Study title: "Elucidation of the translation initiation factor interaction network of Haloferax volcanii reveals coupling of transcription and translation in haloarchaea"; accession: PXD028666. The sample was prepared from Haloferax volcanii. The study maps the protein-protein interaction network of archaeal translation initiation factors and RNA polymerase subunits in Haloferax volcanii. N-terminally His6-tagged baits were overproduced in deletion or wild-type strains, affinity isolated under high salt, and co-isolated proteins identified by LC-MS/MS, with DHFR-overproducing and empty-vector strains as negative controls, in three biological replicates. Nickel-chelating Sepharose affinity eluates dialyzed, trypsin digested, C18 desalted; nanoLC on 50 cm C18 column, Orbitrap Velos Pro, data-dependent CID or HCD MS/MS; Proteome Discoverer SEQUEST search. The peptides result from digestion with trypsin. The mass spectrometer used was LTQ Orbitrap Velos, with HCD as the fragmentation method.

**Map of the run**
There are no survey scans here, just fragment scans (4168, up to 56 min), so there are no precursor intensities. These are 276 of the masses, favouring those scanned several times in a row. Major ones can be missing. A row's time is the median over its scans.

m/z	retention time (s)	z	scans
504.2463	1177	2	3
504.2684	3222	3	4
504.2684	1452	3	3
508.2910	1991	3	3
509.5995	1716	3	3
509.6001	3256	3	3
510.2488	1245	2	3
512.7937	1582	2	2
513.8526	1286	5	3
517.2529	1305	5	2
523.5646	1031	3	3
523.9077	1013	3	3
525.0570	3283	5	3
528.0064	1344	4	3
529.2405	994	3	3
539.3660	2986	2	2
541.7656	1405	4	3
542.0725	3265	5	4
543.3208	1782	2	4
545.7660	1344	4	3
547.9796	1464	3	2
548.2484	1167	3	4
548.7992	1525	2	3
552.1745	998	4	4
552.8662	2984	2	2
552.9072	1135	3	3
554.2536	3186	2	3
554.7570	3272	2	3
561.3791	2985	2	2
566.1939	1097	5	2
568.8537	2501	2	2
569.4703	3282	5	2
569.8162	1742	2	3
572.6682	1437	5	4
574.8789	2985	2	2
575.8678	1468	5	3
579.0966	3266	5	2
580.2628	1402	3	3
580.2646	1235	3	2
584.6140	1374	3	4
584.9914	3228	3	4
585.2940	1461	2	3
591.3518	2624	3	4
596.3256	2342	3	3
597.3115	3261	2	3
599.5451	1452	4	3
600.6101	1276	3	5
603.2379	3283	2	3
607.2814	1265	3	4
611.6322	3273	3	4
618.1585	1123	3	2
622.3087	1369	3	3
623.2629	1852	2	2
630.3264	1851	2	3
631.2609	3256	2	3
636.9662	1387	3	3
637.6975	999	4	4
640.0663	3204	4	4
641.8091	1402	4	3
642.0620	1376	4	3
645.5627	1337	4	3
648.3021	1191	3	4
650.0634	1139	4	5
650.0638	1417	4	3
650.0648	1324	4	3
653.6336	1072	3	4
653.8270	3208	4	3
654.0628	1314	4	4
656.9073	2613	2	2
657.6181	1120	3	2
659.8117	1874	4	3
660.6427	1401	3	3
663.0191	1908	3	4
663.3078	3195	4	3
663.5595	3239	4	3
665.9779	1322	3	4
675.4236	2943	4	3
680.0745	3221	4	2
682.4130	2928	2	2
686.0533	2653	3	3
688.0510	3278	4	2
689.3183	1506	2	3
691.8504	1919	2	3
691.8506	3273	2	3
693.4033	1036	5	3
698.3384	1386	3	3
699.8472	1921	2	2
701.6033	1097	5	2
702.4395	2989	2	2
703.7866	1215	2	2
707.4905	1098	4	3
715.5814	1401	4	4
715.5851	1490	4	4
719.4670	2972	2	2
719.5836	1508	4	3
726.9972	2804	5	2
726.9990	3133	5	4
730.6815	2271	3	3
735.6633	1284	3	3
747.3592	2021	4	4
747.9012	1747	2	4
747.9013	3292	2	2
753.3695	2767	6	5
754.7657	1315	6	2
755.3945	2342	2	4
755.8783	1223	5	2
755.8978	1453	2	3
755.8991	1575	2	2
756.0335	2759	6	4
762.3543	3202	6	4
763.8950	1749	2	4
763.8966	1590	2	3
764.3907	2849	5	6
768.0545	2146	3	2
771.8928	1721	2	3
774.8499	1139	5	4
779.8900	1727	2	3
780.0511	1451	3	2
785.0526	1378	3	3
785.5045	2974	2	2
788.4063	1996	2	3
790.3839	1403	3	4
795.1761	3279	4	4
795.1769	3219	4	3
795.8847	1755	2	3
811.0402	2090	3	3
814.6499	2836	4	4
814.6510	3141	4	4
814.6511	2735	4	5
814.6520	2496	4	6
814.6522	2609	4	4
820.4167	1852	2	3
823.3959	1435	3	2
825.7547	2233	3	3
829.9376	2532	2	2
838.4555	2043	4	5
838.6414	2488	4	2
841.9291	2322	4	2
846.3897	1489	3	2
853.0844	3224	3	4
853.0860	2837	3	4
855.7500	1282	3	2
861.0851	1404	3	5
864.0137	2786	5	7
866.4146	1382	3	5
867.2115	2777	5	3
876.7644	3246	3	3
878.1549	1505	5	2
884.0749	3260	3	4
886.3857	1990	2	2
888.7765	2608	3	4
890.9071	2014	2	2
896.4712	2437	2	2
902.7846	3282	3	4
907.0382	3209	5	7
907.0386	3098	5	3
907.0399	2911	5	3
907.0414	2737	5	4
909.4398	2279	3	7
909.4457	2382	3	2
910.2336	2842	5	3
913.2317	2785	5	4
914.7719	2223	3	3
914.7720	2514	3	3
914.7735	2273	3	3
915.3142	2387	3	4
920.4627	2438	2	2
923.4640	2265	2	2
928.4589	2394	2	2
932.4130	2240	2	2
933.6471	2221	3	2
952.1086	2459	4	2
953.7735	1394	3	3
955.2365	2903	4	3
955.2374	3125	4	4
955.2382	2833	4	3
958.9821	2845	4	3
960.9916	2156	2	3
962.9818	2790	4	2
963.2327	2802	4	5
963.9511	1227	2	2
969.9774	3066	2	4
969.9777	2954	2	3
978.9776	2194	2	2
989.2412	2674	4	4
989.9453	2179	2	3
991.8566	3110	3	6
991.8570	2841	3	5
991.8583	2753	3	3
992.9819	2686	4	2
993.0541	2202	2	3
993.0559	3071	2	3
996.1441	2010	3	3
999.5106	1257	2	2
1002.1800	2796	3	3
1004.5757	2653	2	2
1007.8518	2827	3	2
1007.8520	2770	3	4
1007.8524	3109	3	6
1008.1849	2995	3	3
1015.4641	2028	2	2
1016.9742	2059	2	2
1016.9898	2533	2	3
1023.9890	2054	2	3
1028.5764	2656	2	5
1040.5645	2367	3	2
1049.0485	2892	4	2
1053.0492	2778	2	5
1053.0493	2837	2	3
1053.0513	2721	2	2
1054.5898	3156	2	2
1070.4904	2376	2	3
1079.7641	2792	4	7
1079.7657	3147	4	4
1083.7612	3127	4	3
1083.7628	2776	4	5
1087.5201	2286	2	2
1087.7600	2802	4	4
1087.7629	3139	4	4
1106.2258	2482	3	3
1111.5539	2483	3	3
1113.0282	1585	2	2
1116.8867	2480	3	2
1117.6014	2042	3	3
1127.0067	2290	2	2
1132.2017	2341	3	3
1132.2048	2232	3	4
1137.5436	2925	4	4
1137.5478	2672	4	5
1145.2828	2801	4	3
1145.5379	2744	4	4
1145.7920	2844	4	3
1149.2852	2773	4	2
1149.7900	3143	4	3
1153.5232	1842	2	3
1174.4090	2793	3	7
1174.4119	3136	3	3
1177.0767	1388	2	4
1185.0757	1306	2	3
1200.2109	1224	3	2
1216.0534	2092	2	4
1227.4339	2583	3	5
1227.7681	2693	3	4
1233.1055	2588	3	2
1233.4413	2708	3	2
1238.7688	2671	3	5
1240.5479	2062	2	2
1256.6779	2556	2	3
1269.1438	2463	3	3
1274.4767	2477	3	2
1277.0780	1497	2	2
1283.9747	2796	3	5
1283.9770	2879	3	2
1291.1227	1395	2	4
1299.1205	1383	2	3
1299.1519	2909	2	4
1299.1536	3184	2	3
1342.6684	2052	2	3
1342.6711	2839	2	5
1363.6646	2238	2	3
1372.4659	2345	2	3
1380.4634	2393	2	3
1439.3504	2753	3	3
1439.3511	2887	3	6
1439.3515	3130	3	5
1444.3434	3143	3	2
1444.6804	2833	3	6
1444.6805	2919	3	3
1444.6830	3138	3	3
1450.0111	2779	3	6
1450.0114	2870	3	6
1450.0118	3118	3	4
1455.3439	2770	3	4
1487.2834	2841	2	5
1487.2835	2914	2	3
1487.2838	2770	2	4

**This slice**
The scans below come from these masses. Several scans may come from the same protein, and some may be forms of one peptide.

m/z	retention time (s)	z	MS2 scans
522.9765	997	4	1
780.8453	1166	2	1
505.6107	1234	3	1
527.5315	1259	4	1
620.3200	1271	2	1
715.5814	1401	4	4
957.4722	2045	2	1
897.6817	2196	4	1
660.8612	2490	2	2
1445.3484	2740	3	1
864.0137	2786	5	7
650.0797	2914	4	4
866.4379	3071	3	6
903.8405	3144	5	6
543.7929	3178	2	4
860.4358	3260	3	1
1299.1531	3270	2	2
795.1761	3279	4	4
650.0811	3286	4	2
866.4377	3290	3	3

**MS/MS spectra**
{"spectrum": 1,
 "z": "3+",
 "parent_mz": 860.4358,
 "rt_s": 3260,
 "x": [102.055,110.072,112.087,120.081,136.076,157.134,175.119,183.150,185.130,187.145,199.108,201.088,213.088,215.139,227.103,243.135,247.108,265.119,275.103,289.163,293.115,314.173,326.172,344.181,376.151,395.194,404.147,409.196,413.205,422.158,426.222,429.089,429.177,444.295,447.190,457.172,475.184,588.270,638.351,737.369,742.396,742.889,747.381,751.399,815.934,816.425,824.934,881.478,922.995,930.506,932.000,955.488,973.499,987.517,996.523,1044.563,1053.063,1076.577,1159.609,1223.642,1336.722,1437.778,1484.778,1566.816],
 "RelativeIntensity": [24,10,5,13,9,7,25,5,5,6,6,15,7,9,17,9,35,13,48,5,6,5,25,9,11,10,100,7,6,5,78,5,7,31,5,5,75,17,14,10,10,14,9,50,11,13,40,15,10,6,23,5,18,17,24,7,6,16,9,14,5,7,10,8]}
Peak annotations:
ion	m/z
y1	175.12
y2	289.16
y3	426.22
y6	737.37
y11++	638.35
y13++	751.40
y14++	824.93
y15++	881.48
y16++	932.00
y17++	996.52
y18++	1053.06
b2	293.12
b3	404.15
b4	475.18
b5	588.27
y3-NH3	409.20
y8-NH3	973.50
y10-NH3	1159.61
y13-NH3	1484.78
y13-H2O++	742.40
y13-NH3++	742.89
y14-H2O++	815.93
y14-NH3++	816.43
y16-H2O++	923.00
y17-H2O++	987.52
b2-H2O	275.10
b4-H2O	457.17
a1	102.06
a2	265.12
a3	376.15
a4	447.19
internal-AL-CO	157.13
internal-AL	185.13
internal-TL-CO	187.15
internal-PE-CO	199.11
internal-TL	215.14
internal-PE	227.10
internal-LE	243.14
internal-ALE	314.17
internal-PEV	326.17
internal-LET	344.18
internal-PEVS	413.21
imm H	110.07
imm R-NH3	112.09
imm F	120.08
imm Y	136.08
Rank 1: EYE[Dehydrated]ALETLFPEVSVPRPVDHNR
Est. probability: 55%
Could also be: EYEALE[Dehydrated]TLFPEVSVPRPVDHNR [10%]; EYEALET[Dehydrated]LFPEVSVPRPVDHNR [5%]; something else [30%]
The site of the modification is ambiguous.
Protein: non-specific serine/threonine protein kinase (FQA18_04715, A0A6C0UPF5), if the peptide is right

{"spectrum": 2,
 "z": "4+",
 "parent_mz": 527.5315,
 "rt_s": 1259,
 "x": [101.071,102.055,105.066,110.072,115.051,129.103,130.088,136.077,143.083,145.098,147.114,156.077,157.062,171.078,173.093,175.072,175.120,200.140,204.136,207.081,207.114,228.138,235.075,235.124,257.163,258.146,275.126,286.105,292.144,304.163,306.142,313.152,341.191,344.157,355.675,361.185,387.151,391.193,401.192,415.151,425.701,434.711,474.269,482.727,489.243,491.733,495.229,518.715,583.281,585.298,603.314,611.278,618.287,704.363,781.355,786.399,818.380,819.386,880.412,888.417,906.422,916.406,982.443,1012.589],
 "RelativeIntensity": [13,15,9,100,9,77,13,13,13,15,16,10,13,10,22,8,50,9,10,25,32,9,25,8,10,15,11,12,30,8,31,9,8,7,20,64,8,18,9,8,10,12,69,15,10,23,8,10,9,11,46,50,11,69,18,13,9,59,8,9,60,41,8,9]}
Peak annotations:
ion	m/z
y1	147.11
y9	1012.59
b3++	173.09
b5	611.28
b5++	306.14
b6++	355.68
b7++	391.19
b8++	434.71
b9	982.44
b9++	491.73
y1-H2O	129.10
y1-NH3	130.09
y2-H2O	257.16
y2-NH3	258.15
b8-H2O++	425.70
b9-H2O++	482.73
a5	583.28
imm Q	101.07
imm E	102.06
imm H	110.07
Rank 1: MRGEHVASNIPGKENIVQK
Est. probability: 90%
Could also be: nothing close
Protein: Aldehyde dehydrogenase (JK351_02690, O34184)

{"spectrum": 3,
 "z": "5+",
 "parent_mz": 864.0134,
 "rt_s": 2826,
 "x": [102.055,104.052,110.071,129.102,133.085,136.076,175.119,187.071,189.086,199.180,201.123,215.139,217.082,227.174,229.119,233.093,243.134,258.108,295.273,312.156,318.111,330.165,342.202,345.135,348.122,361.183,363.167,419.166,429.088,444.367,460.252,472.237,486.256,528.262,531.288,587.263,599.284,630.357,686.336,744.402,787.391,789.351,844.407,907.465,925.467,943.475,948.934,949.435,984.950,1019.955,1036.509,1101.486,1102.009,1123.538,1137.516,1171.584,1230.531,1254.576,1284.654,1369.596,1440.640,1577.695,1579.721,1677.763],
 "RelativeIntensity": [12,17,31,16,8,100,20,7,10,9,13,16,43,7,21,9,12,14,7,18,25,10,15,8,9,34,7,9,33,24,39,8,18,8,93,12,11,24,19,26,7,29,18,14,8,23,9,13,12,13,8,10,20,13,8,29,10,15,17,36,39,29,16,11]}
Peak annotations:
ion	m/z
y1	175.12
y3	361.18
y4	460.25
y5	531.29
y6	630.36
y7	744.40
y8	907.47
y9	1036.51
y10	1123.54
y11	1254.58
y12	1369.60
y13	1440.64
y14	1577.70
y14++	789.35
y17++	948.93
y19++	1019.96
y20++	1101.49
b2	243.13
b3	330.17
b5	587.26
b6	686.34
b7	787.39
b8	844.41
b9	943.48
b11	1171.58
b12	1284.65
b3-H2O	312.16
b9-H2O	925.47
a2	215.14
internal-AD	187.07
internal-ES-CO	189.09
internal-LI-CO	199.18
internal-VT	201.12
internal-ES	217.08
internal-LI	227.17
internal-LD	229.12
internal-EQ	258.11
internal-MAD	318.11
internal-LDL	342.20
internal-SEM	348.12
internal-YAAG	363.17
imm E	102.06
imm M	104.05
imm H	110.07
imm Y	136.08
y17++ iso1	949.44
Rank 1: LESEQVTGVLDLILSEMADAYAAGYVHADMSEYNVAVGER
Est. probability: 99%
Could also be: nothing close
Protein: non-specific serine/threonine protein kinase (FQA18_04715, A0A6C0UPF5)

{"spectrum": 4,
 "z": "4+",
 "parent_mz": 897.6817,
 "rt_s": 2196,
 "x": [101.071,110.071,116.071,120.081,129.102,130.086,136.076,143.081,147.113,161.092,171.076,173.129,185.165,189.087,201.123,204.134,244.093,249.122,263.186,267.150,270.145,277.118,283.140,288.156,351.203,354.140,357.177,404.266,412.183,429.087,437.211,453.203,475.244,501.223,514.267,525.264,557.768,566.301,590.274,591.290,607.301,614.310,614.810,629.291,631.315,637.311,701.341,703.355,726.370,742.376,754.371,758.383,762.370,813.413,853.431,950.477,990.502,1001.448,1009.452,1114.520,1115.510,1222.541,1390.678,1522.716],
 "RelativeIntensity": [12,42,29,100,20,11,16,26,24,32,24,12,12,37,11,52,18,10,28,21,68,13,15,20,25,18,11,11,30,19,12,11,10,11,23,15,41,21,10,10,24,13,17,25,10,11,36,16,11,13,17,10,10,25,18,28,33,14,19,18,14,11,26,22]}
Peak annotations:
ion	m/z
y1	147.11
y2	204.13
y3	351.20
y4	514.27
y5	629.29
y6	742.38
y7	813.41
y8	950.48
y14	1522.72
b2	189.09
b3	288.16
b7	754.37
b9	990.50
b13++	701.34
y1-H2O	129.10
y1-NH3	130.09
y4-NH3++	249.12
y11-H2O++	631.32
b2-H2O	171.08
b3-H2O	270.15
a2	161.09
internal-TV-CO	173.13
internal-TV	201.12
internal-NE	244.09
internal-FE	277.12
internal-PAN	283.14
internal-DTH	354.14
internal-NEL	357.18
internal-PANE	412.18
internal-HALD	437.21
internal-THVH	475.24
internal-PANEL	525.26
imm Q	101.07
imm H	110.07
imm F	120.08
imm Y	136.08
Rank 1: STVIDTHVHPANELFFEQGGESLEHALDYFGK
Est. probability: 90%
Could also be: nothing close
Protein: Amidohydrolase (JK351_18195, A0A8T5CFY2)

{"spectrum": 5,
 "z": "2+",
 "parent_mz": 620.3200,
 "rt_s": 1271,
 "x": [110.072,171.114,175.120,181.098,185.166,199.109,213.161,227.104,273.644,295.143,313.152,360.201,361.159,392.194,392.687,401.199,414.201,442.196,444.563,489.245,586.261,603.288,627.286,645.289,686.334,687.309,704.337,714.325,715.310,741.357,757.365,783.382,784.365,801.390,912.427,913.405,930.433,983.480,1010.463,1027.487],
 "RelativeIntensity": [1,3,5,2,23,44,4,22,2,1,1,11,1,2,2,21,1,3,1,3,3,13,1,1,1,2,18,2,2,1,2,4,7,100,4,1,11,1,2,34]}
Peak annotations:
ion	m/z
y1	175.12
y3	360.20
y4	489.25
y5	603.29
y6	704.34
y7	801.39
y7++	401.20
y8	930.43
y9	1027.49
b2	213.16
y5-NH3	586.26
y6-NH3	687.31
y7-H2O	783.38
y7-NH3	784.37
y7-H2O++	392.19
y7-NH3++	392.69
y8-H2O	912.43
y8-NH3	913.41
y9-NH3	1010.46
a2	185.17
internal-PT-CO	171.11
internal-PT-H2O	181.10
internal-PT	199.11
internal-PE	227.10
internal-PTN-H2O	295.14
internal-PTN	313.15
internal-EPTN	442.20
Rank 1: VIPEPTNEGQR
Est. probability: 99%
Could also be: nothing close
Protein: Ribonuclease J (rnj, A0A6C0UW94)

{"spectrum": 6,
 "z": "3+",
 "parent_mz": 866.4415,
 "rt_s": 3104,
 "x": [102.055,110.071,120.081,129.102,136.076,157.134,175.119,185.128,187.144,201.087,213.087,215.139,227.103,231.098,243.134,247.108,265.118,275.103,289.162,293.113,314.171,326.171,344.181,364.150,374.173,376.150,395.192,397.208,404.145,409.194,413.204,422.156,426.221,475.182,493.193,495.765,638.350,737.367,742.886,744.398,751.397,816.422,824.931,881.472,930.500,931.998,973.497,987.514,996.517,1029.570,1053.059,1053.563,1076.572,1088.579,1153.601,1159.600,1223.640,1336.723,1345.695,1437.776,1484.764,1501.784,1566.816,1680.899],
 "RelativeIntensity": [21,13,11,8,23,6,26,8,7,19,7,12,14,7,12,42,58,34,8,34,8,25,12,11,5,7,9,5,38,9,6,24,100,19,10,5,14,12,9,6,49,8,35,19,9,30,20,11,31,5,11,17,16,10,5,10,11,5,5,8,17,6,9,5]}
Peak annotations:
ion	m/z
y1	175.12
y2	289.16
y3	426.22
y6	737.37
y8++	495.77
y11++	638.35
y13	1501.78
y13++	751.40
y14++	824.93
y15++	881.47
y16++	932.00
y17++	996.52
y18++	1053.06
y19++	1088.58
b2	293.11
b3	422.16
b4	493.19
y3-NH3	409.19
y8-NH3	973.50
y10-NH3	1159.60
y13-NH3	1484.76
y13-NH3++	742.89
y14-NH3++	816.42
y17-H2O++	987.51
b2-H2O	275.10
b3-H2O	404.15
b4-H2O	475.18
a1	102.06
a2	265.12
internal-AL-CO	157.13
internal-AL	185.13
internal-TL-CO	187.14
internal-EA	201.09
internal-ET-H2O	213.09
internal-TL	215.14
internal-PE	227.10
internal-ET	231.10
internal-LE	243.13
internal-EAL	314.17
internal-PEV	326.17
internal-LET	344.18
internal-YEA	364.15
internal-FPE	374.17
internal-PEVS	413.20
imm H	110.07
imm F	120.08
imm Y	136.08
y18++ iso1	1053.56
Rank 1: EYEALETLFPEVSVPRPVDHNR
Est. probability: 99%
Could also be: nothing close
Protein: non-specific serine/threonine protein kinase (FQA18_04715, A0A6C0UPF5)

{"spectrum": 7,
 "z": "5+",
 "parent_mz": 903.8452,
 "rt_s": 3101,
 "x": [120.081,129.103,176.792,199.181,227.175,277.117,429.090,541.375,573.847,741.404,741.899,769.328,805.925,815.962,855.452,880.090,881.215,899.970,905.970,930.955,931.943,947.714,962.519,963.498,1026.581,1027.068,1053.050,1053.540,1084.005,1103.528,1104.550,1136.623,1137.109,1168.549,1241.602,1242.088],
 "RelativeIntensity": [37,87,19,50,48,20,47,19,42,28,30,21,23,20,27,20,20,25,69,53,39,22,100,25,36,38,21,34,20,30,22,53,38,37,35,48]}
Peak annotations: no assignments
Rank 1: not identified

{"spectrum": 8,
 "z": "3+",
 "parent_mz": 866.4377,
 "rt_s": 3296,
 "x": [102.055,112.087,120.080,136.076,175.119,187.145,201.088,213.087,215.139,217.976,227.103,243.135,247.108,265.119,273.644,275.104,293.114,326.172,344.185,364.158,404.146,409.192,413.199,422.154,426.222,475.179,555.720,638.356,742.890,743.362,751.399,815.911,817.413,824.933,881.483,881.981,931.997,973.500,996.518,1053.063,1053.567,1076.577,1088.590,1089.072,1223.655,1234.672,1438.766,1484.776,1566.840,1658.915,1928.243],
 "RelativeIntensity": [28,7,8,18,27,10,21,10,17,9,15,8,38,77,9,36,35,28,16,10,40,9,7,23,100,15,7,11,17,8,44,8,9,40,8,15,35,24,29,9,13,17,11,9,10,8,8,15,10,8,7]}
The same precursor as scan 6, but 3 min later. Shared peaks include that scan's y11++, y13++, y14++, y15++, y16++, y17++, y18++ and y19++.
Peak annotations:
ion	m/z
y1	175.12
y3	426.22
y11++	638.36
y13++	751.40
y14++	824.93
y15++	881.48
y16++	932.00
y17++	996.52
y18++	1053.06
y19++	1088.59
b2	293.11
b3	422.15
y3-NH3	409.19
y8-NH3	973.50
y13-NH3	1484.78
y13-NH3++	742.89
b2-H2O	275.10
b3-H2O	404.15
b4-H2O	475.18
a1	102.06
a2	265.12
internal-TL-CO	187.15
internal-EA	201.09
internal-TL	215.14
internal-PE	227.10
internal-LE	243.14
internal-PEV	326.17
internal-LET	344.19
imm R-NH3	112.09
imm F	120.08
imm Y	136.08
y15++ iso1	881.98
y18++ iso1	1053.57
Rank 1: EYEALETLFPEVSVPRPVDHNR
Est. probability: 99%
Could also be: nothing close
Protein: non-specific serine/threonine protein kinase (FQA18_04715, A0A6C0UPF5)

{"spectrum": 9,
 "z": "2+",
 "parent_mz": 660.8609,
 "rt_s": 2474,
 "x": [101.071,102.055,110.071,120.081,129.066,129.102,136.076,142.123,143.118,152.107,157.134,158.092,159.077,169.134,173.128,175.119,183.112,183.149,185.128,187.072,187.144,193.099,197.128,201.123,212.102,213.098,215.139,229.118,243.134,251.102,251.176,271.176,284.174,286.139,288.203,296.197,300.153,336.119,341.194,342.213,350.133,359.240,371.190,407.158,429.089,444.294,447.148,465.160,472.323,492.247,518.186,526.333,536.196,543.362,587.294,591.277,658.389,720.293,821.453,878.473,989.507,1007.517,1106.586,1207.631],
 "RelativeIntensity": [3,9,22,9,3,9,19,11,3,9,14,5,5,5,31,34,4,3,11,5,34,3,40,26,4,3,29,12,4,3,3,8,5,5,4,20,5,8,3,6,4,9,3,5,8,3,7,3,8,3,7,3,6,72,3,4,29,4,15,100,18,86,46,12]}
Peak annotations:
ion	m/z
y1	175.12
y2	288.20
y3	359.24
y4	472.32
y5	543.36
y6	658.39
y7	821.45
y8	878.47
y9	1007.52
y10	1106.59
y11	1207.63
b2	215.14
y1-NH3	158.09
y2-NH3	271.18
y3-NH3	342.21
y5-NH3	526.33
y9-H2O	989.51
b2-H2O	197.13
b3-H2O	296.20
a2	187.14
internal-AL-CO	157.13
internal-EG-CO	159.08
internal-TV-CO	173.13
internal-TV-H2O	183.11
internal-AL	185.13
internal-EG	187.07
internal-TV	201.12
internal-VE	229.12
internal-VEG	286.14
internal-GYD	336.12
internal-EGY	350.13
internal-DALA	371.19
internal-GYDA	407.16
internal-EGYD	465.16
imm E	102.06
imm Y	136.08
Rank 1: LTVEGYDALALR
Est. probability: 99%
Could also be: nothing close
Protein: non-specific serine/threonine protein kinase (FQA18_04715, A0A6C0UPF5)

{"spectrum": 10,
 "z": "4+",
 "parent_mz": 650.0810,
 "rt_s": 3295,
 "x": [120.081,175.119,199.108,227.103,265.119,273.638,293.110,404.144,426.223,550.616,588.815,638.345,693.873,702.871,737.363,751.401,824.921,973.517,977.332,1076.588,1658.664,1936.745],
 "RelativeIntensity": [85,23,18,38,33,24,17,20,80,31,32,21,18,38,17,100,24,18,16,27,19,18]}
The same neutral mass as scan 8, in a different charge state and at about the same time. The peaks in common include that scan's b2, y1, y3, y11++, y13++ and y14++.
Peak annotations:
ion	m/z
y1	175.12
y3	426.22
y6	737.36
y10++	588.82
y11++	638.35
y12++	702.87
y13++	751.40
y14++	824.92
b2	293.11
y12-H2O++	693.87
b3-H2O	404.14
a2	265.12
internal-PE-CO	199.11
internal-PE	227.10
imm F	120.08
Rank 1: EYEALETLFPEVSVPRPVDHNR
Est. probability: 90%
Could also be: nothing close
Protein: non-specific serine/threonine protein kinase (FQA18_04715, A0A6C0UPF5)

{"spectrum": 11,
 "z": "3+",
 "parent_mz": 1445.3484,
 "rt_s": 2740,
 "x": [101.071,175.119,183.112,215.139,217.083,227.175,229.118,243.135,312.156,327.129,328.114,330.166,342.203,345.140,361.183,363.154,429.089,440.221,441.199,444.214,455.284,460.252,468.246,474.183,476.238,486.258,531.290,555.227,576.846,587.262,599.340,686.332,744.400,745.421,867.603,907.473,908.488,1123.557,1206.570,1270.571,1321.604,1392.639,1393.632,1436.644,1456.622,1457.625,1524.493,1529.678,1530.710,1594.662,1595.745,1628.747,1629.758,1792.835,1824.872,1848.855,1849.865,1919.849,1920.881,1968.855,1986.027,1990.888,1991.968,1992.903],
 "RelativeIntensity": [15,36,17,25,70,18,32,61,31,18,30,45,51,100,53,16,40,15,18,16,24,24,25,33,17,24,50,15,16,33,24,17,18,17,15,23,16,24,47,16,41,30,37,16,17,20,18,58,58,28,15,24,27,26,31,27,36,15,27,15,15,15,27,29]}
Peak annotations:
ion	m/z
y1	175.12
y3	361.18
y4	460.25
y5	531.29
y7	744.40
y8	907.47
y10	1123.56
y11	1270.57
y13	1456.62
b2	243.14
b3	330.17
b5	587.26
b6	686.33
y11-CH4SO	1206.57
y12-CH4SO	1321.60
y13-CH4SO	1392.64
y17-CH4SO	1848.86
y30-H2O++	1629.76
y37-H2O++	1992.90
b3-H2O	312.16
b4-H2O	441.20
a2	215.14
internal-SEQ-H2O	327.13
internal-LDL	342.20
internal-SEQ	345.14
internal-LDLI	455.28
internal-ESEQ	474.18
imm Q	101.07
y13-CH4SO iso1	1393.63
y13 iso1	1457.63
y17-CH4SO iso1	1849.87
Rank 1: LESEQVTGVLDLILSEMADAYAAGYVHADM[Oxidation]SEYNVAVGER via the M+2 peak
Est. probability: 90%
Could also be: nothing close
Protein: non-specific serine/threonine protein kinase (FQA18_04715, A0A6C0UPF5)

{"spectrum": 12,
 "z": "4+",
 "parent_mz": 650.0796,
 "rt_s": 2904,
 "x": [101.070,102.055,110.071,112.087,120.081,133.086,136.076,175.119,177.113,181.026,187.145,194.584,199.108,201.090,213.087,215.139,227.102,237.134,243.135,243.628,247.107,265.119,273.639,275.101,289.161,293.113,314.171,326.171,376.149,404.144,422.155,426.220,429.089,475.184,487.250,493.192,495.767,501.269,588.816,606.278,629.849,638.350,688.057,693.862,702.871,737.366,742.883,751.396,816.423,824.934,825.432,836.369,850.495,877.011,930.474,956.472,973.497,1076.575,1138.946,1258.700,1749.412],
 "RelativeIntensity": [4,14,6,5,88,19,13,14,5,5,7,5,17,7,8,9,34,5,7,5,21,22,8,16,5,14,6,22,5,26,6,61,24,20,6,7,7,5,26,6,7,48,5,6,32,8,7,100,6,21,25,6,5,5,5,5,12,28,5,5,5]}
Same neutral mass as scan 8, in a different charge state, but 7 min earlier. Recurring here: that scan's b2, b3, y1, y3, y11++, y13++ and y14++.
Peak annotations:
ion	m/z
y1	175.12
y2	289.16
y3	426.22
y6	737.37
y8++	495.77
y10++	588.82
y11++	638.35
y12++	702.87
y13++	751.40
y13+++	501.27
y14++	824.93
b2	293.11
b3	422.16
b4	493.19
b5	606.28
b7	836.37
y8-NH3	973.50
y8-NH3++	487.25
y12-H2O++	693.86
y13-NH3++	742.88
y14-NH3++	816.42
b2-H2O	275.10
b3-H2O	404.14
b4-H2O	475.18
a1	102.06
a2	265.12
internal-TL-CO	187.15
internal-PE-CO	199.11
internal-TL	215.14
internal-PE	227.10
internal-LE	243.14
internal-EAL	314.17
internal-PEV	326.17
imm H	110.07
imm R-NH3	112.09
imm F	120.08
imm Y	136.08
y14++ iso1	825.43
Rank 1: EYEALETLFPEVSVPRPVDHNR
Est. probability: 99%
Could also be: nothing close
Protein: non-specific serine/threonine protein kinase (FQA18_04715, A0A6C0UPF5)

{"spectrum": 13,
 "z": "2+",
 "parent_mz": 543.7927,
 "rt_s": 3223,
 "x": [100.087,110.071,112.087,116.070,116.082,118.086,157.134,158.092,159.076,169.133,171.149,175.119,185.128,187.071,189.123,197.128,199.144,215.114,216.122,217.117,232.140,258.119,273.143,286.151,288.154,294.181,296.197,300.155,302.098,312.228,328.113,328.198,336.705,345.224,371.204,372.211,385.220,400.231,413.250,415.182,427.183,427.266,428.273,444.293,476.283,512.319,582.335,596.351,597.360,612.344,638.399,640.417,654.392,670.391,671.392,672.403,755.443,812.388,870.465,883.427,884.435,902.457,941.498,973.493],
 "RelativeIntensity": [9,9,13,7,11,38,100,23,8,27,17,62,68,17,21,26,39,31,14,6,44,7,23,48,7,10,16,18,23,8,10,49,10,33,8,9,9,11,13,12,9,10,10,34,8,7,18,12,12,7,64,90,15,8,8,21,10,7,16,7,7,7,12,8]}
Peak annotations:
ion	m/z
y1	175.12
y2	232.14
y6	670.39
b2	185.13
b3	300.16
b4	415.18
y1-NH3	158.09
y2-NH3	215.11
a2	157.13
imm R-NH3	112.09
y6 iso1	671.39
Rank 1: ALDDDLLPGR via the M+2 peak
Est. probability: 55%
Could also be: something else [45%]
Protein: Transcription initiation factor IIB 2 (FQA18_20485, A0A558EWL2), if the peptide is right

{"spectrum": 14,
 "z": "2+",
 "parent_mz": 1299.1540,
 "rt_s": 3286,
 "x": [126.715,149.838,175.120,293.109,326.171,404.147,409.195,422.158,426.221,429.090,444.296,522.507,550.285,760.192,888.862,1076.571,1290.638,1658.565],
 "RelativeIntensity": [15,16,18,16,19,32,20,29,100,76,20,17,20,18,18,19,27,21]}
Same neutral mass as scan 10, in a different charge state and at about the same time. Shared peaks include that scan's b2, y1 and y3.
Peak annotations:
ion	m/z
y1	175.12
y3	426.22
b2	293.11
b3	422.16
y3-NH3	409.20
b3-H2O	404.15
precursor-NH3++	1290.64
internal-PEV	326.17
Rank 1: EYEALETLFPEVSVPRPVDHNR
Est. probability: 60%
Could also be: something else [40%]
Protein: non-specific serine/threonine protein kinase (FQA18_04715, A0A6C0UPF5), if the peptide is right

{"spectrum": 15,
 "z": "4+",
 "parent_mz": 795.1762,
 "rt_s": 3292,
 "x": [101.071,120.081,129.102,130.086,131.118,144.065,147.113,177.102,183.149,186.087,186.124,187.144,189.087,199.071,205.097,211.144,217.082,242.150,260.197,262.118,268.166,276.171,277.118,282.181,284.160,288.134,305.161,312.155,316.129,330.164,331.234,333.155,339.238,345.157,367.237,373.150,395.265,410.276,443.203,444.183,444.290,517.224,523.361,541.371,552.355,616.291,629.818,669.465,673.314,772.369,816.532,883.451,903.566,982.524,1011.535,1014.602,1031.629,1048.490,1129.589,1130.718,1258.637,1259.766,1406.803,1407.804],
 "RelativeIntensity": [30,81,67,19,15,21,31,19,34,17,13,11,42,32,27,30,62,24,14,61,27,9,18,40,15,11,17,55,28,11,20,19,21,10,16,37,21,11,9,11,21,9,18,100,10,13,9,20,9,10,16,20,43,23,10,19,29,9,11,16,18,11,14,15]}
Peak annotations:
ion	m/z
y1	147.11
y2	260.20
y3	331.23
y5	541.37
y6	669.47
y7	816.53
y8	903.57
y9	1031.63
y12	1406.80
b2	217.08
b3	330.16
y1-H2O	129.10
y1-NH3	130.09
y9-NH3	1014.60
b2-H2O	199.07
b3-H2O	312.16
b8-H2O	772.37
a2	189.09
internal-GF-CO	177.10
internal-PL-CO	183.15
internal-QG	186.09
internal-GK	186.12
internal-GF	205.10
internal-PL	211.14
internal-IQ	242.15
internal-GFG	262.12
internal-PLG	268.17
internal-FK	276.17
internal-FE	277.12
internal-APL	282.18
internal-QGF	333.16
internal-KPL	339.24
internal-PLGV	367.24
internal-PLAL	395.27
internal-KPLA	410.28
imm Q	101.07
imm F	120.08
y12 iso1	1407.80
Rank 1: DTIQGFGAPLGVGKESDVFEVQSFKPLALK
Est. probability: 90%
Could also be: nothing close
Protein: non-specific serine/threonine protein kinase (FQA18_04715, A0A6C0UPF5)

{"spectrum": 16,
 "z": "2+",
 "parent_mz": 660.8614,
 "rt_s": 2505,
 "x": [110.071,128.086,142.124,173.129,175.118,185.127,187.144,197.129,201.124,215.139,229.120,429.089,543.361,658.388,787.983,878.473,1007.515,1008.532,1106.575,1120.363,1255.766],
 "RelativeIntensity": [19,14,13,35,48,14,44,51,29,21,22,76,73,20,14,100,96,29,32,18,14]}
The same precursor as scan 9. Recurring here: scan 9's b2, y1, y5, y6, y8, y9 and y10.
Peak annotations:
ion	m/z
y1	175.12
y5	543.36
y6	658.39
y8	878.47
y9	1007.52
y10	1106.58
b2	215.14
b2-H2O	197.13
a2	187.14
internal-TV-CO	173.13
internal-AL	185.13
internal-TV	201.12
internal-VE	229.12
Rank 1: LTVEGYDALALR
Est. probability: 99%
Could also be: nothing close
Protein: non-specific serine/threonine protein kinase (FQA18_04715, A0A6C0UPF5)

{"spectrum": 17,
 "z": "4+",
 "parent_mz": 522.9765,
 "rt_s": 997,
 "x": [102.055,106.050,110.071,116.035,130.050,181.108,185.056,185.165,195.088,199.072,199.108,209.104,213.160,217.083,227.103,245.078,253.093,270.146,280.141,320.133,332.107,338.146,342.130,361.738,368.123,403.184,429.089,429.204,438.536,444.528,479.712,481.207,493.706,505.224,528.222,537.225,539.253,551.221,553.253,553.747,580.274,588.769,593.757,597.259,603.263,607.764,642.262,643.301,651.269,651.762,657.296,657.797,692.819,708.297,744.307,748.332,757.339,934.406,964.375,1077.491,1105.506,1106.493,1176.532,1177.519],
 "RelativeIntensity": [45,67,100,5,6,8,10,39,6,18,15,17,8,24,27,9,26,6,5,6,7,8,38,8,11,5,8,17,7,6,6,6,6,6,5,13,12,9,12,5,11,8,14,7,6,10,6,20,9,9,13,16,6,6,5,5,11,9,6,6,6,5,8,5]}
Peak annotations:
ion	m/z
y1	106.05
b2	213.16
b5	580.27
b10	1105.51
b10++	553.25
b11	1176.53
b11++	588.77
b12++	657.30
b12+++	438.54
b13++	692.82
b14++	757.34
b14+++	505.22
y2-H2O	217.08
y3-H2O	332.11
b14-H2O++	748.33
a2	185.17
internal-AHA	280.14
internal-HAE-H2O	320.13
internal-HAE	338.15
internal-PED	342.13
internal-DHD	368.12
internal-HGHA	403.18
internal-LDHD	481.21
imm E	102.06
imm H	110.07
b12++ iso1	657.80
Rank 1: VLDHDHGHGHAHAEPEDES
Est. probability: 90%
Could also be: nothing close
Protein: Cobalamin import ATP-binding protein BtuD (JK351_15015, A0A8T5C5Y6)

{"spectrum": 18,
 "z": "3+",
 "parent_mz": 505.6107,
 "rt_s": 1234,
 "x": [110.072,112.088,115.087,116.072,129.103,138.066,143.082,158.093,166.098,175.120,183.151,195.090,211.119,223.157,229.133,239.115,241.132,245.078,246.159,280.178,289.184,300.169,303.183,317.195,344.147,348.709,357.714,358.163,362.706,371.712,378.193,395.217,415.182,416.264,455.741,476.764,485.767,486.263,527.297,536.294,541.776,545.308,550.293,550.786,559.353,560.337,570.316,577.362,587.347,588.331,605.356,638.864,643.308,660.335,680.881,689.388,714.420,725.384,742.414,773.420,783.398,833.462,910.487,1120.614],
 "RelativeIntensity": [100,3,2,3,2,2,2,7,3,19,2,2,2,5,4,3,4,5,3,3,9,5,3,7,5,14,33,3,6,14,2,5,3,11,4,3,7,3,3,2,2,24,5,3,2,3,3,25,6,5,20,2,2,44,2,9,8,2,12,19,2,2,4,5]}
Peak annotations:
ion	m/z
y1	175.12
y2	246.16
y3	317.20
y4	416.26
y5	545.31
y6	660.34
y7	773.42
y8	910.49
y8++	455.74
y10	1120.61
y11++	638.86
y12++	689.39
b2	239.12
b3	395.22
b5	605.36
b5++	303.18
b6	742.41
b6++	371.71
b8++	485.77
b9++	550.29
y1-NH3	158.09
y2-NH3	229.13
y3-NH3	300.17
y5-H2O	527.30
y6-NH3	643.31
y12-NH3++	680.88
b3-NH3	378.19
b5-H2O	587.35
b5-NH3	588.33
b6-NH3	725.38
b6-H2O++	362.71
b8-H2O++	476.76
b9-NH3++	541.78
a2	211.12
a5	577.36
a6	714.42
internal-AA-CO	115.09
internal-AA	143.08
internal-DE	245.08
internal-DEV	344.15
internal-IDE	358.16
internal-DEVA	415.18
imm H	110.07
imm R-NH3	112.09
Rank 1: HTRPIHIDEVAAR
Est. probability: 99%
Could also be: nothing close
Protein: Amidohydrolase (JK351_18195, A0A8T5CFY2)

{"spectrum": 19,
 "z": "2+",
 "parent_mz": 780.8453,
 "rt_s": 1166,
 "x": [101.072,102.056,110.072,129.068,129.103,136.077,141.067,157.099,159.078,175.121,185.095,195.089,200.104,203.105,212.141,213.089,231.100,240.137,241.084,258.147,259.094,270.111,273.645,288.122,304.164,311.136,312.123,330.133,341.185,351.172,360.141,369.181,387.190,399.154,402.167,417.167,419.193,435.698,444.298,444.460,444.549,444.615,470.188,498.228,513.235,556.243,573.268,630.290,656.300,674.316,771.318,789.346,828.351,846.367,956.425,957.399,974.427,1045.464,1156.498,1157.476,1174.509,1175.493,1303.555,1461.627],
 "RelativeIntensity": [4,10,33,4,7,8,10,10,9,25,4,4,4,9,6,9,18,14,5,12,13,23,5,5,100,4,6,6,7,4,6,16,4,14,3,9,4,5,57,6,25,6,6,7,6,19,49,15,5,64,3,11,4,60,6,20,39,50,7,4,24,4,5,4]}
Peak annotations:
ion	m/z
y1	175.12
y2	304.16
y3	419.19
y5	573.27
y6	674.32
y7	789.35
y8	846.37
y9	974.43
y10	1045.46
y11	1174.51
y12	1303.56
y14	1461.63
b2	157.10
b3	258.15
b4	387.19
y3-NH3	402.17
y5-NH3	556.24
y6-H2O	656.30
y8-H2O	828.35
y9-H2O	956.43
y9-NH3	957.40
y11-H2O	1156.50
y11-NH3	1157.48
b3-H2O	240.14
b4-H2O	369.18
b5-H2O	498.23
a2	129.10
internal-GT-H2O	141.07
internal-GT	159.08
internal-AQ	200.10
internal-TE-CO	203.11
internal-TE-H2O	213.09
internal-TE	231.10
internal-EE-H2O	241.08
internal-EE	259.09
internal-PGD	270.11
internal-GTE	288.12
internal-EEA-H2O	312.12
internal-EEA	330.13
internal-TEE	360.14
internal-PGDE	399.15
internal-GTEE	417.17
imm Q	101.07
imm E	102.06
Rank 1: VGTEEAQGDTPGDER
Est. probability: 99%
Could also be: nothing close
Protein: Ring-cleaving dioxygenase (JK351_04470, A0A8T5C9V4)

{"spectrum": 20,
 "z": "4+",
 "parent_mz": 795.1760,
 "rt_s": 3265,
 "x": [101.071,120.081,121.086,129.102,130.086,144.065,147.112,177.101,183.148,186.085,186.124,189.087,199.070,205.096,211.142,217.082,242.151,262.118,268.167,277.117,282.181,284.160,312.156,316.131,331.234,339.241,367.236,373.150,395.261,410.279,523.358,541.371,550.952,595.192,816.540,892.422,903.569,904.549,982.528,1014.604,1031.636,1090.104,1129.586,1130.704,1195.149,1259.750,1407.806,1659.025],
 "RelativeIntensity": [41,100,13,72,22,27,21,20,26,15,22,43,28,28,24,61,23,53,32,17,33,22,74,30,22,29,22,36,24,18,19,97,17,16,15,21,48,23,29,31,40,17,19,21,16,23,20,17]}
The same precursor as scan 15 and at about the same time. Recurring here: that scan's b2, y1, y3, y5, y7, y8 and y9.
Peak annotations:
ion	m/z
y1	147.11
y3	331.23
y5	541.37
y7	816.54
y8	903.57
y9	1031.64
y10	1130.70
y11	1259.75
b2	217.08
y1-H2O	129.10
y1-NH3	130.09
y9-NH3	1014.60
b2-H2O	199.07
b3-H2O	312.16
a2	189.09
internal-GF-CO	177.10
internal-GK	186.12
internal-GF	205.10
internal-IQ	242.15
internal-GFG	262.12
internal-PLG	268.17
internal-FE	277.12
internal-APL	282.18
internal-KPL	339.24
internal-PLGV	367.24
internal-KPLA	410.28
imm Q	101.07
imm F	120.08
Rank 1: DTIQGFGAPLGVGKESDVFEVQSFKPLALK
Est. probability: 90%
Could also be: nothing close
Protein: non-specific serine/threonine protein kinase (FQA18_04715, A0A6C0UPF5)

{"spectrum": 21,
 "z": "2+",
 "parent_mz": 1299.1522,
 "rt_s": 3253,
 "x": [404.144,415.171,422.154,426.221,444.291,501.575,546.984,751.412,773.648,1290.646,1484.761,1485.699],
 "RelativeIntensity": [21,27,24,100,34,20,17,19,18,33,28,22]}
Same neutral mass as scan 12, at another charge, but 6 min later. Recurring here: scan 12's b3, y3 and y13++.
Peak annotations:
ion	m/z
y3	426.22
y13++	751.41
b3	422.15
y13-NH3	1484.76
b3-H2O	404.14
precursor-NH3++	1290.65
Rank 1: EYEALETLFPEVSVPRPVDHNR
Est. probability: 60%
Could also be: something else [40%]
Protein: non-specific serine/threonine protein kinase (FQA18_04715, A0A6C0UPF5), if the peptide is right

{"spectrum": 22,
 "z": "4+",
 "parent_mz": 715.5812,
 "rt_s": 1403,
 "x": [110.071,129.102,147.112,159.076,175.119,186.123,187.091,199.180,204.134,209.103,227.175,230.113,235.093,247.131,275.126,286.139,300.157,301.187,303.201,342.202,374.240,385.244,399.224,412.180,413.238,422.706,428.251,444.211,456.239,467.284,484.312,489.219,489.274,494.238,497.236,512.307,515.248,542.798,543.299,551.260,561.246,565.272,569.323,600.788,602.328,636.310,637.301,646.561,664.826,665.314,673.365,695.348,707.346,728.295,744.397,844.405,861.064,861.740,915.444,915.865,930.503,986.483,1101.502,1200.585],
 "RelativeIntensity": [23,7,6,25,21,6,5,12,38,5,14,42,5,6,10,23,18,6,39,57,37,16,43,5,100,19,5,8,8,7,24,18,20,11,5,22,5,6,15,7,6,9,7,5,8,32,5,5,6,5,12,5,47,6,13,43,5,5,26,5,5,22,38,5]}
Peak annotations:
ion	m/z
y1	147.11
y2	204.13
y12	1200.59
y12++	600.79
b4	444.21
b5	515.25
b8	844.41
y1-H2O	129.10
y2-H2O	186.12
b5-H2O	497.24
a3	301.19
Rank 1: QSLDALESEEAELEDDAEDLPEVAGGK
Est. probability: 60%
Could also be: something else [40%]
Protein: AAA family ATPase (JK351_03315, A0A8T5C815), if the peptide is right

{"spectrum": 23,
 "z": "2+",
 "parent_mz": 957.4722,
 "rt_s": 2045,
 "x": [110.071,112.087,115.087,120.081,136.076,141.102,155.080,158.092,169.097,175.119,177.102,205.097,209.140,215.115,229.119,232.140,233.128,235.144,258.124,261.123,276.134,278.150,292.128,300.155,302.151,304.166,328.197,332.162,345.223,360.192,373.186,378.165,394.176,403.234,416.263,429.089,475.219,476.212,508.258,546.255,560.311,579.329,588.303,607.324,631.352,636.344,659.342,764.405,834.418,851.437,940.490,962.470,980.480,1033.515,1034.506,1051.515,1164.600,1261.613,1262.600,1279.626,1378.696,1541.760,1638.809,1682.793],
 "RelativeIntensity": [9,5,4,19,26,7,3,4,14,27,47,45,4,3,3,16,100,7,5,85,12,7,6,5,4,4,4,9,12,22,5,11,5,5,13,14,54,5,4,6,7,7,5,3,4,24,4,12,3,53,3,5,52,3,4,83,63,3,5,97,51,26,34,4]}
Peak annotations:
ion	m/z
y1	175.12
y2	232.14
y3	345.22
y4	416.26
y5	579.33
y6	636.34
y7	764.41
y8	851.44
y9	980.48
y10	1051.52
y11	1164.60
y12	1279.63
y13	1378.70
y14	1541.76
y15	1638.81
b2	205.10
b3	276.13
b4	373.19
b16	1682.79
y1-NH3	158.09
y2-NH3	215.12
y3-NH3	328.20
y8-NH3	834.42
y9-H2O	962.47
y10-H2O	1033.52
y12-H2O	1261.61
y12-NH3	1262.60
b3-H2O	258.12
a2	177.10
internal-AP-CO	141.10
internal-AP	169.10
internal-DL	229.12
internal-PY-CO	233.13
internal-PY	261.12
internal-GYA	292.13
internal-DLA	300.16
internal-APY	332.16
internal-PYV	360.19
internal-YVD	378.17
internal-PYVD	475.22
internal-PYVDL	588.30
internal-PYVDLA	659.34
imm R-NH3	112.09
imm F	120.08
imm Y	136.08
Rank 1: GFAPYVDLAESQGYALGR
Est. probability: 99%
Could also be: nothing close
Protein: Ribonuclease J (rnj, A0A6C0UW94)

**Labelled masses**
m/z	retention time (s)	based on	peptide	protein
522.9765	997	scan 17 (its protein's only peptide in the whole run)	VLDHDHGHGHAHAEPEDES	Cobalamin import ATP-binding protein BtuD (A0A8T5C5Y6) (rests on one peptide)
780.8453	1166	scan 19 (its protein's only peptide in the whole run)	VGTEEAQGDTPGDER	Ring-cleaving dioxygenase (A0A8T5C9V4) (rests on one peptide)
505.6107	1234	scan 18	HTRPIHIDEVAAR	Amidohydrolase (A0A8T5CFY2)
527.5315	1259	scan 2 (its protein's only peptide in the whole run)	MRGEHVASNIPGKENIVQK	Aldehyde dehydrogenase (O34184) (rests on one peptide)
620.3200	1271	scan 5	VIPEPTNEGQR	rnj
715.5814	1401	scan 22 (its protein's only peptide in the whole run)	QSLDALESEEAELEDDAEDLPEVAGGK (uncertain)	AAA family ATPase (A0A8T5C815), if the peptide is right (rests on one peptide)
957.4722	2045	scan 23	GFAPYVDLAESQGYALGR	rnj
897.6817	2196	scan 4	STVIDTHVHPANELFFEQGGESLEHALDYFGK	Amidohydrolase (A0A8T5CFY2)
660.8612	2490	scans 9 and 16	LTVEGYDALALR	non-specific serine/threonine protein kinase (A0A6C0UPF5)
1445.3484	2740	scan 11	LESEQVTGVLDLILSEMADAYAAGYVHADM[Oxidation]SEYNVAVGER via the M+2 peak	non-specific serine/threonine protein kinase (A0A6C0UPF5)
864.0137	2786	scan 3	LESEQVTGVLDLILSEMADAYAAGYVHADMSEYNVAVGER	non-specific serine/threonine protein kinase (A0A6C0UPF5)
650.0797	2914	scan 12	EYEALETLFPEVSVPRPVDHNR	non-specific serine/threonine protein kinase (A0A6C0UPF5)
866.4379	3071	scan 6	EYEALETLFPEVSVPRPVDHNR	non-specific serine/threonine protein kinase (A0A6C0UPF5)
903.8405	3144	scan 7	unlabelled	-
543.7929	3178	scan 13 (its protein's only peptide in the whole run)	ALDDDLLPGR via the M+2 peak (uncertain)	Transcription initiation factor IIB 2 (A0A558EWL2), if the peptide is right (rests on one peptide)
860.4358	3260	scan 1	EYE[Dehydrated]ALETLFPEVSVPRPVDHNR (uncertain)	non-specific serine/threonine protein kinase (A0A6C0UPF5), if the peptide is right
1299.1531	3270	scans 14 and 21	EYEALETLFPEVSVPRPVDHNR (uncertain)	non-specific serine/threonine protein kinase (A0A6C0UPF5), if the peptide is right
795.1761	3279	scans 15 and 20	DTIQGFGAPLGVGKESDVFEVQSFKPLALK	non-specific serine/threonine protein kinase (A0A6C0UPF5)
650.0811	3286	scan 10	EYEALETLFPEVSVPRPVDHNR	non-specific serine/threonine protein kinase (A0A6C0UPF5)
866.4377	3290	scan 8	EYEALETLFPEVSVPRPVDHNR	non-specific serine/threonine protein kinase (A0A6C0UPF5)

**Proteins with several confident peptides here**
- Scans 3, 6, 8, 9, 10, 11, 12, 15, 16 and 20: 4 peptides of non-specific serine/threonine protein kinase (FQA18_04715, A0A6C0UPF5). These scans cover residues 74-85, 91-120, 158-179 and 197-236 of its 303 residues. Scans 1, 14 and 21 may belong here too.
- Scans 4 and 18: 2 peptides of Amidohydrolase (JK351_18195, A0A8T5CFY2). These scans cover residues 2-33 and 169-181 of its 280 residues.
- Scans 5 and 23: 2 peptides of Ribonuclease J (rnj, A0A6C0UW94). These scans cover residues 358-368 and 418-435 of its 450 residues.